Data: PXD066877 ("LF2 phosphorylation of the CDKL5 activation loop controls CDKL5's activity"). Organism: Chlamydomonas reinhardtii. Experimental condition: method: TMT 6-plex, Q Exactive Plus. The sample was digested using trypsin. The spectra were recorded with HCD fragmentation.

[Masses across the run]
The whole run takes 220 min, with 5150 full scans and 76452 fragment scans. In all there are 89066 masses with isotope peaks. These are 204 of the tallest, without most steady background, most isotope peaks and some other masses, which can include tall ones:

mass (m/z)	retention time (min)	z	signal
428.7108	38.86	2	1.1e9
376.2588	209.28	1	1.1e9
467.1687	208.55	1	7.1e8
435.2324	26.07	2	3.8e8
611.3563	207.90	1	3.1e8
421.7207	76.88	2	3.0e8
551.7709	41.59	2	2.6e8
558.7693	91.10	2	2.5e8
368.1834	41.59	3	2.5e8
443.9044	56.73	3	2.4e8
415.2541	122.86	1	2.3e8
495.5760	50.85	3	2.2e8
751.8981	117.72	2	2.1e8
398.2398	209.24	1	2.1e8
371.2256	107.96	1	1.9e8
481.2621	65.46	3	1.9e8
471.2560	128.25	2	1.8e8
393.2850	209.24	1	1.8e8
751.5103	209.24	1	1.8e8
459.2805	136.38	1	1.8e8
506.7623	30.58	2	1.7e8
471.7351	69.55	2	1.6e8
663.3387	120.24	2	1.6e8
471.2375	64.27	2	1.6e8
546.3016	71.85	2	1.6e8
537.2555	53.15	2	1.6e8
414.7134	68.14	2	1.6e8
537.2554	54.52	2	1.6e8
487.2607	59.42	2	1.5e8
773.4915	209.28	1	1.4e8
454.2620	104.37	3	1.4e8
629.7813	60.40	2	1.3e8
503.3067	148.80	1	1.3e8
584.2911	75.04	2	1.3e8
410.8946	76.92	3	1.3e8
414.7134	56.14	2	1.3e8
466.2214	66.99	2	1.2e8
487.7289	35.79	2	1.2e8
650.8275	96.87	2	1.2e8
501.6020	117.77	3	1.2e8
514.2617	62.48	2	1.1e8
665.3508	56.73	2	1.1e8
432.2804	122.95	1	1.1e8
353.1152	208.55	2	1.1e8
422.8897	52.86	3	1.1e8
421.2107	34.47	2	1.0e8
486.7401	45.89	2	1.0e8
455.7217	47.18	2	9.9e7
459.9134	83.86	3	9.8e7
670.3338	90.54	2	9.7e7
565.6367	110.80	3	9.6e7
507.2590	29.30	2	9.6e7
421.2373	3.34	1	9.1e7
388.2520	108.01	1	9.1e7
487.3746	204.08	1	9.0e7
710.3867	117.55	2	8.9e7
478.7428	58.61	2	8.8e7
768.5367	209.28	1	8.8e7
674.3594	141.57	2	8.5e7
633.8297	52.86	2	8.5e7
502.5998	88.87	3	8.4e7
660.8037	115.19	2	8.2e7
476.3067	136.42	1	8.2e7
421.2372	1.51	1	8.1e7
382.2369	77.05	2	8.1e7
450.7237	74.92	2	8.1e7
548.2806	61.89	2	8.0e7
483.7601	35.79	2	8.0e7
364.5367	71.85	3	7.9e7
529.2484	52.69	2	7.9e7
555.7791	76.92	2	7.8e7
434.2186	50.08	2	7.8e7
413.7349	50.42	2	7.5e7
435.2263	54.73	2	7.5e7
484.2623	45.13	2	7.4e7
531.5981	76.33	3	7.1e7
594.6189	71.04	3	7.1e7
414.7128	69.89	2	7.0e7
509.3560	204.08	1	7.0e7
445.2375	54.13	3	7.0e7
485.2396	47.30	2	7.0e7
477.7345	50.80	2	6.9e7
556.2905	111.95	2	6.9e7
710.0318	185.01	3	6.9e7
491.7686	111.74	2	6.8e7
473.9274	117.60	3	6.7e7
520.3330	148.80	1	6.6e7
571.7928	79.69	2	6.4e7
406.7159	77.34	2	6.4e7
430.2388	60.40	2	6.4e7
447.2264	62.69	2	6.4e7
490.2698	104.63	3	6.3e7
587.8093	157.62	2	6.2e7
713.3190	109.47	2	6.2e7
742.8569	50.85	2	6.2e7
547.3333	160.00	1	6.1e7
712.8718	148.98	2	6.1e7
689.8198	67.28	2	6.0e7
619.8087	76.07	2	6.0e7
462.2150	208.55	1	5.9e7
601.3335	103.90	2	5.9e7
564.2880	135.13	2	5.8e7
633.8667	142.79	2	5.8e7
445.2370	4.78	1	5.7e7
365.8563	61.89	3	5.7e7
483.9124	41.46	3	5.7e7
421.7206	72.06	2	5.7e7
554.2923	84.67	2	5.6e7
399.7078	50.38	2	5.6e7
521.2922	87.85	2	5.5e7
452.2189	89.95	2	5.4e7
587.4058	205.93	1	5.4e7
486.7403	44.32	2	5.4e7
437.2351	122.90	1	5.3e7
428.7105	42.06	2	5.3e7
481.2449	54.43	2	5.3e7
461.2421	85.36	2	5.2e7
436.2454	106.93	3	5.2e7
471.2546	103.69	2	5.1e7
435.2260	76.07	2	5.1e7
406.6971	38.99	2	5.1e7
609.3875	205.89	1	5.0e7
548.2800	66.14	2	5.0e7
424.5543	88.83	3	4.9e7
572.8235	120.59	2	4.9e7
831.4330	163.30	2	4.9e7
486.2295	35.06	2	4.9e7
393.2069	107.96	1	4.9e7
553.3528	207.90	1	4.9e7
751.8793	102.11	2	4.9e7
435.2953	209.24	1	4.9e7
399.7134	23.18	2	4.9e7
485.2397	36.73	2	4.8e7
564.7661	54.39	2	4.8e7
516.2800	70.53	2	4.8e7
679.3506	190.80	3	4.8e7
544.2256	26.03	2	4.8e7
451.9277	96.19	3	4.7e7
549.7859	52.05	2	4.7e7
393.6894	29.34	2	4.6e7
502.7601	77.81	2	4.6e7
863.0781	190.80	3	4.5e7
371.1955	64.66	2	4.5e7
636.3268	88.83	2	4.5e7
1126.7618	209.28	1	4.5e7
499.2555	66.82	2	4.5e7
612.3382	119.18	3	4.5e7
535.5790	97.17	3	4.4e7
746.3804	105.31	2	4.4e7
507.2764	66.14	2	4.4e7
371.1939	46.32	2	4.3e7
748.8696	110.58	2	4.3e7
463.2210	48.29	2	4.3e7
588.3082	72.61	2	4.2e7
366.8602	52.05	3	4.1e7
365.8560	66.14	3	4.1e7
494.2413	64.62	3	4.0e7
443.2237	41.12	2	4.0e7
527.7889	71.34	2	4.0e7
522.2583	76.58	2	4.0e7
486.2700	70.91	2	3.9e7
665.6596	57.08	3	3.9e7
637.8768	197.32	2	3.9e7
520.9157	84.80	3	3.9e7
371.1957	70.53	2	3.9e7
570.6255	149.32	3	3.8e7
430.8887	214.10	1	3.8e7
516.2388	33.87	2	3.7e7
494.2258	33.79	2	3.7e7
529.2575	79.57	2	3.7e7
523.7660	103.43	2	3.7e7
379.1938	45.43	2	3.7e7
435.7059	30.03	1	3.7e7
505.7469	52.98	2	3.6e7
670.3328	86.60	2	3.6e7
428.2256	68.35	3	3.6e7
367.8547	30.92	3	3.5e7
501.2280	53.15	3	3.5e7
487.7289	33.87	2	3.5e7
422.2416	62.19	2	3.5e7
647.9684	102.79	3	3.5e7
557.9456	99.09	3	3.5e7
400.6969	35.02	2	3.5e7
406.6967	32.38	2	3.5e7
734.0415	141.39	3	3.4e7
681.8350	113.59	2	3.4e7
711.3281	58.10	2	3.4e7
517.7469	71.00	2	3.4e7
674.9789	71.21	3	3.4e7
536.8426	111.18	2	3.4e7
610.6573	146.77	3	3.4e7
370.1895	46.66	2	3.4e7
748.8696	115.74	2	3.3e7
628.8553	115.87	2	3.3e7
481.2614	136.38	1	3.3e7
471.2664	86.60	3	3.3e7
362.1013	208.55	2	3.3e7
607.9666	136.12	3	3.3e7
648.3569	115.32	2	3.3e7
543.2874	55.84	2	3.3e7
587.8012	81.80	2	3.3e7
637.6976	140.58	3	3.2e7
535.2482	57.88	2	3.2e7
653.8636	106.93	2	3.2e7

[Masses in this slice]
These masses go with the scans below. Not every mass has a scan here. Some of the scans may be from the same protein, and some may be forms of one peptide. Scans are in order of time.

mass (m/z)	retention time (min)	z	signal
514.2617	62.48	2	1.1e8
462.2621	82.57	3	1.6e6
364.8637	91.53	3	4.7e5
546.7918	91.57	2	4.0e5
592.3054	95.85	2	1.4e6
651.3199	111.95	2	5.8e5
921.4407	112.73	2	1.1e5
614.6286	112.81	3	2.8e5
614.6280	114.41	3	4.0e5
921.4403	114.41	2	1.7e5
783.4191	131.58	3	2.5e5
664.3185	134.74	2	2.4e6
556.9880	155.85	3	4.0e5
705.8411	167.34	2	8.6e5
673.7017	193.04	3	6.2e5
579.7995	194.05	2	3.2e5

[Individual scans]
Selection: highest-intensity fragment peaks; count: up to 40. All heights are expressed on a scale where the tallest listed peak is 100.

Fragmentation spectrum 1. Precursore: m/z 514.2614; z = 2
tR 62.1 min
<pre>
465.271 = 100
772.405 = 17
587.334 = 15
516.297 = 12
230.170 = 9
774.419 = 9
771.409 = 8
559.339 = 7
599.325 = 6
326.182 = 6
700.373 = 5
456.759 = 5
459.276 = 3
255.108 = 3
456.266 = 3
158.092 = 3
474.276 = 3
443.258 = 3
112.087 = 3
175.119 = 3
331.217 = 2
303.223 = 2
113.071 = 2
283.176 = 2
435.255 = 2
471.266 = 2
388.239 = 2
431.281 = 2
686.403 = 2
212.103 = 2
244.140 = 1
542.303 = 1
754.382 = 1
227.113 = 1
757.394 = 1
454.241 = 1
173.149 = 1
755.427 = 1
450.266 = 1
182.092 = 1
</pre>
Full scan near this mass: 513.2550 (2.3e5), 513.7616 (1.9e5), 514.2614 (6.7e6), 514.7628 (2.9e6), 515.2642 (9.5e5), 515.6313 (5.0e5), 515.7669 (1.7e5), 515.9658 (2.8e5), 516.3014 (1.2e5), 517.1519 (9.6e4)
Peak identities: {"112.09": "Imm-R-NH3", "158.09": "y1-NH3", "175.12": "y1", "230.17": "intact tag", "244.14": "y2-H3PO4", "303.22": "a1", "331.22": "b1", "388.24": "b2", "431.28": "a3", "459.28": "b3", "465.27": "p-H3PO4²⁺", "471.27": "y5-H3PO4", "516.30": "b4", "542.30": "y6-H3PO4", "559.34": "a5", "587.33": "b5", "599.33": "y7-H3PO4", "686.40": "b6", "755.43": "b7-H3PO4"}
Match: (tmt)-TGAGAVS(ph)R - very strong

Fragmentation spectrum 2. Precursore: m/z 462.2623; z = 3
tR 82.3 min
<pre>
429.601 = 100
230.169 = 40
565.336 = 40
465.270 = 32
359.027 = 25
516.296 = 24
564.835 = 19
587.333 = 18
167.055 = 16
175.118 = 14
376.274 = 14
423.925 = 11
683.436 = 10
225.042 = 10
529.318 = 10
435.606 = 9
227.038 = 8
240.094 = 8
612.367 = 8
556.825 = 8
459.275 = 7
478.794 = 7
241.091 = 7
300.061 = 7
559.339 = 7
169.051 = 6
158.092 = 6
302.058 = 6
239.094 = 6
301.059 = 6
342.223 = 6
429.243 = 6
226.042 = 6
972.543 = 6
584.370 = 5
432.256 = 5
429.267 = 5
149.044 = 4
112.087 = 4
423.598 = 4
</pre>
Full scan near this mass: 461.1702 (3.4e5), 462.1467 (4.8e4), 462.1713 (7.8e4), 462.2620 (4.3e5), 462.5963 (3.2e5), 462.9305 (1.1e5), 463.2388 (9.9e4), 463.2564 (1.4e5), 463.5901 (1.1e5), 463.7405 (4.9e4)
Relative to scan 1, the neutral mass is about 357.26 Da heavier. The peaks in common include scan 1's b3, b4 and b5.
Peak identities: {"112.09": "Imm-R-NH3", "230.17": "intact tag", "376.27": "y1", "429.60": "p-H3PO4³⁺", "459.28": "b3", "478.79": "y8-H3PO4²⁺", "516.30": "b4", "559.34": "a5", "587.33": "b5"}
Match: (tmt)-TGAGAVS(ph)RK(tmt) - very strong

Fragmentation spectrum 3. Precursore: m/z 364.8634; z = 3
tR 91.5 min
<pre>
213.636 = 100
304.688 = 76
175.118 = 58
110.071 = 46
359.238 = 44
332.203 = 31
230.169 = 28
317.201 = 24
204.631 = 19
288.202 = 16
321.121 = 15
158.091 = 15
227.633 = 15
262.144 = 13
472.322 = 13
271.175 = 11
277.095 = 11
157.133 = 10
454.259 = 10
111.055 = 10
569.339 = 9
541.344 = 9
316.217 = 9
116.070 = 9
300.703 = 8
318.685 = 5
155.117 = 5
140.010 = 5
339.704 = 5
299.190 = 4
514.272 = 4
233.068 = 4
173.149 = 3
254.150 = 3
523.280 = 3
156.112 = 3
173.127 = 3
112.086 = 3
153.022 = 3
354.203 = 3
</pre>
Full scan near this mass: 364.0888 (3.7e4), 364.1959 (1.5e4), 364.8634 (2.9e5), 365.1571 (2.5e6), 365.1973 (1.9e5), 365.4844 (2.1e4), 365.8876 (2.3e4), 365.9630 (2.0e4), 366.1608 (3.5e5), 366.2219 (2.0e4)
Peak identities: {"110.07": "Imm-H", "112.09": "Imm-R-NH3", "158.09": "y1-NH3", "175.12": "y1", "227.63": "b2²⁺", "230.17": "intact tag", "262.14": "b3-H3PO4²⁺", "271.18": "y2-NH3", "288.20": "y2", "317.20": "b1", "318.69": "b4-H3PO4²⁺", "332.20": "p-H3PO4³⁺", "339.70": "y6-H3PO4²⁺", "354.20": "b5-H3PO4²⁺", "359.24": "y3", "454.26": "b2", "472.32": "y4", "523.28": "b3-H3PO4", "541.34": "y5-H3PO4"}
Match: (tmt)-SHS(ph)LALR - very strong

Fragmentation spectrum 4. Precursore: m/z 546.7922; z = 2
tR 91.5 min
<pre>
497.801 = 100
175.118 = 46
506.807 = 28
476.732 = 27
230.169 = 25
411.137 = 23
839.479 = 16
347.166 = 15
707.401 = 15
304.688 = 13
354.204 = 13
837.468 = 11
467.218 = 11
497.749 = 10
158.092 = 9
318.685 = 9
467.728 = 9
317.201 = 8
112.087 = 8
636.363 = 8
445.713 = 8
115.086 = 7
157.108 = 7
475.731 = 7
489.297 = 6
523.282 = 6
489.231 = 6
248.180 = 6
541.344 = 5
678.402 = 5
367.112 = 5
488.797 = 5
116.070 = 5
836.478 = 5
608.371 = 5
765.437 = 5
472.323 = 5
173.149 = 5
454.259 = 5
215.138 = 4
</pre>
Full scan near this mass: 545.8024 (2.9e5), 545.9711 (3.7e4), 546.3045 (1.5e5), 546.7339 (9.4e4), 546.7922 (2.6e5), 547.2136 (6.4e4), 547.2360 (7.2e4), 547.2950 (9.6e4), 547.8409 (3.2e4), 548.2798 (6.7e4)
The same neutral mass as scan 3, in a different charge state and at about the same time. Shared peaks include that scan's b1, b2, y1 and y4.
Peak identities: {"112.09": "Imm-R-NH3", "157.11": "y1-H2O", "158.09": "y1-NH3", "175.12": "y1", "230.17": "intact tag", "317.20": "b1", "318.69": "b4-H3PO4²⁺", "354.20": "b5-H3PO4²⁺", "454.26": "b2", "472.32": "y4", "497.80": "p-H3PO4²⁺", "523.28": "b3-H3PO4", "541.34": "y5-H3PO4", "636.36": "b4-H3PO4", "678.40": "y6-H3PO4", "707.40": "b5-H3PO4"}
Match: (tmt)-SHS(ph)LALR - very strong

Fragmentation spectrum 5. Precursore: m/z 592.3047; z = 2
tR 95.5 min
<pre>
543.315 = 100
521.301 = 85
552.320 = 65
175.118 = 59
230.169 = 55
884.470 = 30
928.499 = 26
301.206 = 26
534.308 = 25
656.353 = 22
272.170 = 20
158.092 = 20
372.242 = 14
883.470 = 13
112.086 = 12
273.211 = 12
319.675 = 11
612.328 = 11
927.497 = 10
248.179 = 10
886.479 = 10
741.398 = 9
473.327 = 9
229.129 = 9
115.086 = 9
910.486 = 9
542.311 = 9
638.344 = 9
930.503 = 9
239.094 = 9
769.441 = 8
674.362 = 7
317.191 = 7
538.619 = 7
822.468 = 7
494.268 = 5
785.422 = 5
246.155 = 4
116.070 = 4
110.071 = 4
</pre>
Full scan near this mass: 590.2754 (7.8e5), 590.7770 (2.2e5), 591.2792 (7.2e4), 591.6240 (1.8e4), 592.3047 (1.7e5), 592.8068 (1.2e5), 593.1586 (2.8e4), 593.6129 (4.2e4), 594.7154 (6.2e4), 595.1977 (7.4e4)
Peak identities: {"112.09": "Imm-R-NH3", "158.09": "y1-NH3", "175.12": "y1", "229.13": "y2-NH3", "230.17": "intact tag", "246.16": "y2", "273.21": "a1", "301.21": "b1", "317.19": "y3", "372.24": "b2", "542.31": "b4-H3PO4", "543.32": "p-H3PO4²⁺", "656.35": "b5-H3PO4", "769.44": "b6-H3PO4", "785.42": "y8-H3PO4"}
Match: (tmt)-AATS(ph)NLAAR - moderate; or (tmt)-AAT(ph)SNLAAR - very weak
Localization is not certain.

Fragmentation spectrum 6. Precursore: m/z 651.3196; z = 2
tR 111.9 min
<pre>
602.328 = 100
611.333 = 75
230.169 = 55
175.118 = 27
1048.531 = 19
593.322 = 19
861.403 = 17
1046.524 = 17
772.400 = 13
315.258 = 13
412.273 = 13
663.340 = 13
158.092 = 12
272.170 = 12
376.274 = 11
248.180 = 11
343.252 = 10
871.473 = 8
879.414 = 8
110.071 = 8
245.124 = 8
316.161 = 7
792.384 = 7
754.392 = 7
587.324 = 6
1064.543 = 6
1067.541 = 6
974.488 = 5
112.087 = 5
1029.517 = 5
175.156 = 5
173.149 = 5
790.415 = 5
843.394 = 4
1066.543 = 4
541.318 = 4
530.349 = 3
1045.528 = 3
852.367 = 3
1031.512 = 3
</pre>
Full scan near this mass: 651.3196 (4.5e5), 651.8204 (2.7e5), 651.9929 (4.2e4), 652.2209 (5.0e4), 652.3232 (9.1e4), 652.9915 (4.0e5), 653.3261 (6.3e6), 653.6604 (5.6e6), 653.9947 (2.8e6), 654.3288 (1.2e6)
Peak identities: {"112.09": "Imm-R-NH3", "158.09": "y1-NH3", "175.12": "y1", "230.17": "intact tag", "245.12": "y2-NH3", "315.26": "a1", "316.16": "y3-NH3", "343.25": "b1", "412.27": "b2-H3PO4", "541.32": "b3-H3PO4", "602.33": "p-H3PO4²⁺", "663.34": "y7", "772.40": "b6-H3PO4", "792.38": "y8", "852.37": "b6-H2O", "861.40": "y9-H3PO4", "871.47": "b7-H3PO4"}
Match: (tmt)-IS(ph)ESGSVASR - very strong

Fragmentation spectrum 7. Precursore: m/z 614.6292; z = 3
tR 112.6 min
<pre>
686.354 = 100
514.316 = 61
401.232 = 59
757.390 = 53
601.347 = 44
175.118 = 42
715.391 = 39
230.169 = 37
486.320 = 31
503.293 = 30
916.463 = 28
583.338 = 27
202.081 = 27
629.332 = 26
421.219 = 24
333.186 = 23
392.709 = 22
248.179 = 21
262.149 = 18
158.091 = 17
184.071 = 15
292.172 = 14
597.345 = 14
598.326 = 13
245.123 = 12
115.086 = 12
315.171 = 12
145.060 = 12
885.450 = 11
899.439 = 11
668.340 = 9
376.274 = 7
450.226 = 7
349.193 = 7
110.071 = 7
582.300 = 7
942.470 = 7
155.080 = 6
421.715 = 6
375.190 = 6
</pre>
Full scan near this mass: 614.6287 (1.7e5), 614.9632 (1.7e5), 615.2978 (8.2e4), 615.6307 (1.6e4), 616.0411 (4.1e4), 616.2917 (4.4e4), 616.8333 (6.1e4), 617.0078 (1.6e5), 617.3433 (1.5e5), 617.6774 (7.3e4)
Peak identities: {"145.06": "internal SG", "158.09": "y1-NH3", "175.12": "y1", "184.07": "internal SN-H2O", "202.08": "internal SN", "230.17": "intact tag", "245.12": "y2-NH3", "262.15": "y2", "315.17": "y7-H3PO4²⁺", "333.19": "y3", "401.23": "b2", "486.32": "a3", "503.29": "y5", "514.32": "b3", "583.34": "b4-H2O", "601.35": "b4", "629.33": "y7-H3PO4", "686.35": "y8-H3PO4", "715.39": "b5", "757.39": "y9-H3PO4", "885.45": "y11-H3PO4", "899.44": "b8-NH3", "916.46": "b8", "942.47": "y12-H3PO4"}
Match: (tmt)-GNISNSGGAAGGS(ph)GLASR - very strong

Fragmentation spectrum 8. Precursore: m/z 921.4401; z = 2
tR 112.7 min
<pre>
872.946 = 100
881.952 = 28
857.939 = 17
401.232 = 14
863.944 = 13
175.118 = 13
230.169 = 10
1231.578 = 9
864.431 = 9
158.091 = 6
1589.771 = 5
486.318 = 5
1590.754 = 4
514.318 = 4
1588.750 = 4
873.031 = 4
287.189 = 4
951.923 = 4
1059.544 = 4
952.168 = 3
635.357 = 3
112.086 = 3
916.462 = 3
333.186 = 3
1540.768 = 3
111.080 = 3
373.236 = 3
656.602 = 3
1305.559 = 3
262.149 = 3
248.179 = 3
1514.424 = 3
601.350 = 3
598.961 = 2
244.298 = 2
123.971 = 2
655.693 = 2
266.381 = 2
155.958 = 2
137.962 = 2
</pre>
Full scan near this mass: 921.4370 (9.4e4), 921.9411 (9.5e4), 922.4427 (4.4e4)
The same neutral mass as scan 7, in a different charge state and at about the same time. The peaks in common include scan 7's b2, b3, b4, b8, y1, y2 and y3.
Peak identities: {"112.09": "Imm-R-NH3", "158.09": "y1-NH3", "175.12": "y1", "230.17": "intact tag", "262.15": "y2", "287.19": "b1", "333.19": "y3", "373.24": "a2", "401.23": "b2", "486.32": "a3", "514.32": "b3", "601.35": "b4", "916.46": "b8"}
Match: (tmt)-GNISNSGGAAGGS(ph)GLASR - strong; or (tmt)-GNISNS(ph)GGAAGGSGLASR - very weak
Localization is not certain.

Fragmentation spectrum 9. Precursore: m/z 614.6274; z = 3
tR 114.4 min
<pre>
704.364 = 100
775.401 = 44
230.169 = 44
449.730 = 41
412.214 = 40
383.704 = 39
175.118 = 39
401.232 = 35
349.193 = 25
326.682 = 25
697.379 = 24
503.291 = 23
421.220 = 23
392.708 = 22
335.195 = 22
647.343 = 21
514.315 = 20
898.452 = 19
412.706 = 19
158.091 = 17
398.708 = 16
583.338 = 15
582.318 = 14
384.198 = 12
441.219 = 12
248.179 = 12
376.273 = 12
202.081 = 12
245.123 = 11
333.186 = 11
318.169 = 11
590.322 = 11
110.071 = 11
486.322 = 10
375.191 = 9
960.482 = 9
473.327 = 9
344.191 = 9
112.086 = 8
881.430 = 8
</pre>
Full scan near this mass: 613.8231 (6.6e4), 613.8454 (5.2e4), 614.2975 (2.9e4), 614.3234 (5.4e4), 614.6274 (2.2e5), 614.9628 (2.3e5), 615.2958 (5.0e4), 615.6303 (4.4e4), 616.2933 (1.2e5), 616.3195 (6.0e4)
Same neutral mass as scan 8, at another charge, but 2 min later. A modification may sit on another residue here, which would move the fragments between the two sites. Recurring here: that scan's b2, b3, y1 and y3.
Peak identities: {"112.09": "Imm-R-NH3", "158.09": "y1-NH3", "175.12": "y1", "202.08": "internal NS", "230.17": "intact tag", "245.12": "y2-NH3", "333.19": "y3", "401.23": "b2", "486.32": "a3", "503.29": "y5", "514.32": "b3", "583.34": "b4-H3PO4", "590.32": "y6", "647.34": "y7", "697.38": "b5-H3PO4", "704.36": "y8", "775.40": "y9", "898.45": "b8-H3PO4", "960.48": "y12"}
Match: (tmt)-GNIS(ph)NSGGAAGGSGLASR - strong

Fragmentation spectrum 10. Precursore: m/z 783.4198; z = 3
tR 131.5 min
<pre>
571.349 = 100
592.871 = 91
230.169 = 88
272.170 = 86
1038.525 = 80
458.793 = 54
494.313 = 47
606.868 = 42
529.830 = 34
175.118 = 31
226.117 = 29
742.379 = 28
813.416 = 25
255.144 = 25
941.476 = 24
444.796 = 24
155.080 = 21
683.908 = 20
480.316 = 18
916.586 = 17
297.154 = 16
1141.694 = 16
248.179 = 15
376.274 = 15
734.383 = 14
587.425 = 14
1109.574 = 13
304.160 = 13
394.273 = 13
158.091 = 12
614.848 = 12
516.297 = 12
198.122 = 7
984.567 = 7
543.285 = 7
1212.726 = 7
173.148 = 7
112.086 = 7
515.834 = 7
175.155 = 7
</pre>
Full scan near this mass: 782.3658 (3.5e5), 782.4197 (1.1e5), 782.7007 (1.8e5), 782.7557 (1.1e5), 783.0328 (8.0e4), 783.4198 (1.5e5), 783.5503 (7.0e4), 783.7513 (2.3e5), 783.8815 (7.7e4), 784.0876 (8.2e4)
Peak identities: {"112.09": "Imm-R-NH3", "155.08": "internal PG", "158.09": "y1-NH3", "175.12": "y1", "226.12": "internal APG", "230.17": "intact tag", "255.14": "y2-NH3", "272.17": "y2", "297.15": "internal APGA", "394.27": "b3²⁺", "458.79": "b4²⁺", "494.31": "b5²⁺", "529.83": "b6²⁺", "543.29": "y5", "571.35": "b7-H3PO4²⁺", "587.43": "b1", "606.87": "b8-H3PO4²⁺", "683.91": "b10-H3PO4²⁺", "742.38": "y8", "813.42": "y9", "916.59": "b4", "941.48": "y11", "1038.53": "y12", "1141.69": "b7-H3PO4", "1212.73": "b8-H3PO4"}
Match: (tmt)-K(tmt)VTEAAT(ph)APGAAGAAAAEPR - very strong

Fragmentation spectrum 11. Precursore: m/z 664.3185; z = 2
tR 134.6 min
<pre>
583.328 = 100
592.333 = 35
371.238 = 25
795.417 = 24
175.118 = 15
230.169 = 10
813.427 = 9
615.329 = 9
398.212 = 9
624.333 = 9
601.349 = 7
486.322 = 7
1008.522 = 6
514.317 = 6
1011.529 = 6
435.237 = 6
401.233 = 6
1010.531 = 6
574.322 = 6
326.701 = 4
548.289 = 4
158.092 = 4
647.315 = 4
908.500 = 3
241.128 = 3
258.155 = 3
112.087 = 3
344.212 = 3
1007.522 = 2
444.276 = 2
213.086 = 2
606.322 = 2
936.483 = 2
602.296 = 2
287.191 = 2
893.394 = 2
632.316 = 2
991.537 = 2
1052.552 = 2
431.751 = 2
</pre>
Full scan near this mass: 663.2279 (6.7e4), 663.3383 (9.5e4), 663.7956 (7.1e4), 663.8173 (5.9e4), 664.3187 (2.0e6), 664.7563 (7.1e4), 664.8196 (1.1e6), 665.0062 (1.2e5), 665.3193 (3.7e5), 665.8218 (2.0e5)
Peak identities: {"112.09": "Imm-R-NH3", "158.09": "y1-NH3", "175.12": "y1", "230.17": "intact tag", "258.16": "y2-CH4SO", "287.19": "b1", "344.21": "b2", "371.24": "y3-CH4SO", "401.23": "b3", "435.24": "y3", "486.32": "a4", "514.32": "b4", "615.33": "p-H3PO4²⁺", "632.32": "p-CH4SO²⁺", "647.32": "y5", "795.42": "b7-H3PO4", "893.39": "b7", "908.50": "b8-H3PO4"}
Match: (tmt)-GGGLS(ph)PDLM(ox)R - very strong

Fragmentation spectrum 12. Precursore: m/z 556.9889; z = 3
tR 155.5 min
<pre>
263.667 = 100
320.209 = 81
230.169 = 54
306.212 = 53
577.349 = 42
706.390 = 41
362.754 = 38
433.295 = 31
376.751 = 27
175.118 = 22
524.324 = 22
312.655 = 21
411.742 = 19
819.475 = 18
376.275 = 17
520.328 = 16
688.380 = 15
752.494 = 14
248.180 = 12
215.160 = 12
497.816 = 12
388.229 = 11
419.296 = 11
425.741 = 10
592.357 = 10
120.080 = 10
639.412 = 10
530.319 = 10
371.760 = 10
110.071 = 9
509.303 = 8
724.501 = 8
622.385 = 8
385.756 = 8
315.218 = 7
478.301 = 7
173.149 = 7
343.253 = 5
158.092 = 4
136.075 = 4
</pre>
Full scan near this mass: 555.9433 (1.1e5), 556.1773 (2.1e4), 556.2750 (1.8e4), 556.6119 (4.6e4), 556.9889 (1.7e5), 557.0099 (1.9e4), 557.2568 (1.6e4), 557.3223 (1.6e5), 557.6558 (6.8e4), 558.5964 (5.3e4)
Peak identities: {"230.17": "intact tag", "263.67": "b3-H3PO4²⁺", "312.66": "b3²⁺", "320.21": "b4-H3PO4²⁺", "376.28": "y1", "376.75": "b5-H3PO4²⁺", "425.74": "b5²⁺", "433.30": "y2", "497.82": "b7-H3PO4²⁺", "520.33": "y3", "524.32": "p-H3PO4³⁺", "577.35": "y4", "639.41": "b4-H3PO4", "688.38": "y5-H2O", "706.39": "y5", "752.49": "b5-H3PO4", "819.48": "y6"}
Match: (tmt)-RAS(ph)ILIEGSGK(tmt) - very strong

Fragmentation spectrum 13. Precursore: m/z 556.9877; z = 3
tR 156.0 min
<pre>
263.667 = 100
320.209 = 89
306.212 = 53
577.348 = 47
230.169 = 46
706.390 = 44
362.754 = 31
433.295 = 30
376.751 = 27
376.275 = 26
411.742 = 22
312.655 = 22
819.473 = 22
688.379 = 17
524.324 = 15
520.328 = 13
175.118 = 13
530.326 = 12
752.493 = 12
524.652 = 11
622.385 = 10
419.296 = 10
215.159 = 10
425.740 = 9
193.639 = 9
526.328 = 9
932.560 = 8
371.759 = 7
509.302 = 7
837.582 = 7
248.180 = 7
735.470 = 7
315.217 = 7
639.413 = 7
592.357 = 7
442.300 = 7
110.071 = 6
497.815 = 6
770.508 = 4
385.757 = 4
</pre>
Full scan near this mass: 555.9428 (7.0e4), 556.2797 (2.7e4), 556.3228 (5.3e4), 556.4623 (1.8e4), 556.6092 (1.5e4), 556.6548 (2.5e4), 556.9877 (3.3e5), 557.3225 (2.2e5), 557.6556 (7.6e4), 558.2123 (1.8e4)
Same precursor as scan 12. The peaks in common include scan 12's b3²⁺, b5²⁺, y1, y2, y3, y4, y5 and y6.
Peak identities: {"193.64": "b1²⁺", "230.17": "intact tag", "263.67": "b3-H3PO4²⁺", "312.66": "b3²⁺", "320.21": "b4-H3PO4²⁺", "376.28": "y1", "376.75": "b5-H3PO4²⁺", "425.74": "b5²⁺", "433.30": "y2", "497.82": "b7-H3PO4²⁺", "520.33": "y3", "524.32": "p-H3PO4³⁺", "526.33": "b3-H3PO4", "577.35": "y4", "639.41": "b4-H3PO4", "688.38": "y5-H2O", "706.39": "y5", "752.49": "b5-H3PO4", "819.47": "y6", "932.56": "y7"}
Match: (tmt)-RAS(ph)ILIEGSGK(tmt) - very strong

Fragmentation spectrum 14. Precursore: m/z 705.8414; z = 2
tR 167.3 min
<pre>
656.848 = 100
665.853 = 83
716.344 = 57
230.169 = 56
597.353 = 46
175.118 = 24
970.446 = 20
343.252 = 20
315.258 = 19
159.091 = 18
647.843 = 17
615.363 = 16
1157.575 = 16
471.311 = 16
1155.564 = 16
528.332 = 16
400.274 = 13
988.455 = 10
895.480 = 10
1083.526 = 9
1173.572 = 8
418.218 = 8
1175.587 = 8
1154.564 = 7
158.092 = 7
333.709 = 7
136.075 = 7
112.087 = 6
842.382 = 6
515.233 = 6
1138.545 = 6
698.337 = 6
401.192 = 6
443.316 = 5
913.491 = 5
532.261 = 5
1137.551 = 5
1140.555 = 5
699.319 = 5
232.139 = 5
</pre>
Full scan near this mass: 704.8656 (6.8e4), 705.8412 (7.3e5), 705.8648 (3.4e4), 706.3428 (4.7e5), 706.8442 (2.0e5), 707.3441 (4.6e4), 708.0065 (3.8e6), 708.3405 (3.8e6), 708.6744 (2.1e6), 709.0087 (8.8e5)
Peak identities: {"112.09": "Imm-R-NH3", "158.09": "y1-NH3", "159.09": "Imm-W", "175.12": "y1", "230.17": "intact tag", "232.14": "y2", "315.26": "a1", "343.25": "b1", "400.27": "b2", "401.19": "y3-NH3", "418.22": "y3", "443.32": "a3", "471.31": "b3", "515.23": "y4-NH3", "528.33": "b4", "532.26": "y4", "597.35": "b5-H3PO4", "656.85": "p-H3PO4²⁺", "698.34": "y6-H2O", "699.32": "y6-NH3", "716.34": "y6", "842.38": "y8-H3PO4", "895.48": "b8-H3PO4", "970.45": "y10-H3PO4"}
Match: (tmt)-LGAGS(ph)PSNWGR - strong

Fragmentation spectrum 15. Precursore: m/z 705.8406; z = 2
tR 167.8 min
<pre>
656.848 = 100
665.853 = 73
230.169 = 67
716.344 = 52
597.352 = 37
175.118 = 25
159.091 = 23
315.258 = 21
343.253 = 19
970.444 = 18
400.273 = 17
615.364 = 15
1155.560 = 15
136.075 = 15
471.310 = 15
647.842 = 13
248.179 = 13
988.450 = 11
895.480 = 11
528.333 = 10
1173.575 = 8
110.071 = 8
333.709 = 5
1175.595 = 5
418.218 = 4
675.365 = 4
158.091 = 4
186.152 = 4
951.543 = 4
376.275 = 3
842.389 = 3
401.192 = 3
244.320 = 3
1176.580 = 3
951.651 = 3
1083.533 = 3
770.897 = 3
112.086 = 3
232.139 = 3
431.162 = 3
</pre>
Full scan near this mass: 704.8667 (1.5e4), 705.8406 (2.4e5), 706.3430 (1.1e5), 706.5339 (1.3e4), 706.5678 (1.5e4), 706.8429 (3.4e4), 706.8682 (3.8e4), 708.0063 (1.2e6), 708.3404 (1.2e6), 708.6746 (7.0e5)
The same precursor as scan 14. Recurring here: that scan's b1, b2, b3, b4, y1, y2, y3 and y6.
Peak identities: {"112.09": "Imm-R-NH3", "158.09": "y1-NH3", "159.09": "Imm-W", "175.12": "y1", "230.17": "intact tag", "232.14": "y2", "315.26": "a1", "343.25": "b1", "400.27": "b2", "401.19": "y3-NH3", "418.22": "y3", "471.31": "b3", "528.33": "b4", "597.35": "b5-H3PO4", "656.85": "p-H3PO4²⁺", "716.34": "y6", "842.39": "y8-H3PO4", "895.48": "b8-H3PO4", "970.44": "y10-H3PO4"}
Match: (tmt)-LGAGS(ph)PSNWGR - strong

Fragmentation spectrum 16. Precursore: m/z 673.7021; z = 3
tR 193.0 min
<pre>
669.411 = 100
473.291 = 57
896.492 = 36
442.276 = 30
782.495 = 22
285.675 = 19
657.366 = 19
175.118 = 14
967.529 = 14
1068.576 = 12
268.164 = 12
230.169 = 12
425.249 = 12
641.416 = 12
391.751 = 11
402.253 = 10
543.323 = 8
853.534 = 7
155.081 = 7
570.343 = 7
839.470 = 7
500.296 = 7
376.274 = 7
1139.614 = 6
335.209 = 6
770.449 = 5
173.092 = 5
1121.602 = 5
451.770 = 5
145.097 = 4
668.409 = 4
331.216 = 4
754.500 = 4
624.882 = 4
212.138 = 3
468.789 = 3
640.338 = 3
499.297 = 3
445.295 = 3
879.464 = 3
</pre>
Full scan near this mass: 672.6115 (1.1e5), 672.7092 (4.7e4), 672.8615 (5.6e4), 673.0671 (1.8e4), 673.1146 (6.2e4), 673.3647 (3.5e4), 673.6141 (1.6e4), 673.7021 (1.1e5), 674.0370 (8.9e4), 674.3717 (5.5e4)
Peak identities: {"145.10": "internal AT-CO", "155.08": "internal PG", "173.09": "internal AT", "175.12": "y1", "230.17": "intact tag", "268.16": "internal APV", "331.22": "b1", "402.25": "b2", "425.25": "y4-NH3", "442.28": "y4", "445.30": "a3", "473.29": "b3", "543.32": "y5", "570.34": "b4", "640.34": "y6-NH3", "641.42": "a5", "657.37": "y6", "669.41": "b5", "754.50": "a6", "770.45": "y7", "782.50": "b6", "839.47": "y8-H3PO4", "853.53": "b7", "896.49": "y9-H3PO4", "967.53": "y10-H3PO4", "1068.58": "y11-H3PO4", "1139.61": "y12-H3PO4"}
Match: (tmt)-TAAPVLATAGS(ph)LNTPGLR - very strong

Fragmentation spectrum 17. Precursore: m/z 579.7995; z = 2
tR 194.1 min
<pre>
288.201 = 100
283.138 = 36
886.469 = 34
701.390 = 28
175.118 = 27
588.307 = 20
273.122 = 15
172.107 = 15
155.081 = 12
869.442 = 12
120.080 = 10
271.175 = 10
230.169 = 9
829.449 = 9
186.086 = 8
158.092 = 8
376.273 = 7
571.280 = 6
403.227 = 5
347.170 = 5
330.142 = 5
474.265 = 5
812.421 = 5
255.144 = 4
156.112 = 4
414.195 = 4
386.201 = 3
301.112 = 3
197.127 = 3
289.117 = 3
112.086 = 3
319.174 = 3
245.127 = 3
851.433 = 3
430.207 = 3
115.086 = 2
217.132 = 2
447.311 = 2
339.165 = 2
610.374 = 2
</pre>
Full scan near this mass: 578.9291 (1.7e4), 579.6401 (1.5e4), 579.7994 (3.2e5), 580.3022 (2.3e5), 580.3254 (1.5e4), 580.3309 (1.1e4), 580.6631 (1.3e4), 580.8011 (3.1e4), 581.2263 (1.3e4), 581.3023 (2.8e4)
Peak identities: nothing assigned
Match: unassigned

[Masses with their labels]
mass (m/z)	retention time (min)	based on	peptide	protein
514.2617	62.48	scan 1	(tmt)-TGAGAVS(ph)R	Dynein regulatory complex subunit 7 (A0A2K3CXC4)
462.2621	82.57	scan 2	(tmt)-TGAGAVS(ph)RK(tmt)	Dynein regulatory complex subunit 7 (A0A2K3CXC4)
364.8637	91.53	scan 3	(tmt)-SHS(ph)LALR	Ion transport domain-containing protein (A0A2K3DAR0)
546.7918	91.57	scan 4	(tmt)-SHS(ph)LALR	Ion transport domain-containing protein (A0A2K3DAR0)
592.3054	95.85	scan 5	(tmt)-AATS(ph)NLAAR (site uncertain)	Ion transport domain-containing protein (A0A2K3DAR0)
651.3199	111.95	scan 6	(tmt)-IS(ph)ESGSVASR	Ion transport domain-containing protein (A0A2K3DAR0)
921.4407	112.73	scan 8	(tmt)-GNISNSGGAAGGS(ph)GLASR (site uncertain)	Ion transport domain-containing protein (A0A2K3DAR0)
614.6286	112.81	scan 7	(tmt)-GNISNSGGAAGGS(ph)GLASR	Ion transport domain-containing protein (A0A2K3DAR0)
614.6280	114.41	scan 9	(tmt)-GNIS(ph)NSGGAAGGSGLASR	Ion transport domain-containing protein (A0A2K3DAR0)
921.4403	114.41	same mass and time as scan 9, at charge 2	(tmt)-GNIS(ph)NSGGAAGGSGLASR	Ion transport domain-containing protein (A0A2K3DAR0)
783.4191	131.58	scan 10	(tmt)-K(tmt)VTEAAT(ph)APGAAGAAAAEPR	Dynein regulatory complex subunit 7 (A0A2K3CXC4)
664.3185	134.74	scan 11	(tmt)-GGGLS(ph)PDLM(ox)R	Ion transport domain-containing protein (A0A2K3DAR0)
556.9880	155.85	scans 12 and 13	(tmt)-RAS(ph)ILIEGSGK(tmt)	Ion transport domain-containing protein (A0A2K3DAR0)
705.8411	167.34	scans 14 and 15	(tmt)-LGAGS(ph)PSNWGR	Ion transport domain-containing protein (A0A2K3DAR0)
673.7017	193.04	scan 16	(tmt)-TAAPVLATAGS(ph)LNTPGLR	Ion transport domain-containing protein (A0A2K3DAR0)
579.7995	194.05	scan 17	unassigned	-

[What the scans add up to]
- Scans 1, 2 and 10: 3 peptides of Dynein regulatory complex subunit 7 (CHLRE_14g612700v5, A0A2K3CXC4). These scans cover residues 811-838 of its 1598 residues.
- Scans 3, 4, 5, 6, 7, 8, 9, 11, 12, 13, 14, 15 and 16: 8 peptides of Ion transport domain-containing protein (CHLRE_10g444850v5, A0A2K3DAR0). These scans cover residues 2094-2104, 2139-2145, 2162-2171, 2202-2219, 2630-2638, 2750-2759, 2801-2811 and 3808-3825 of its 3838 residues.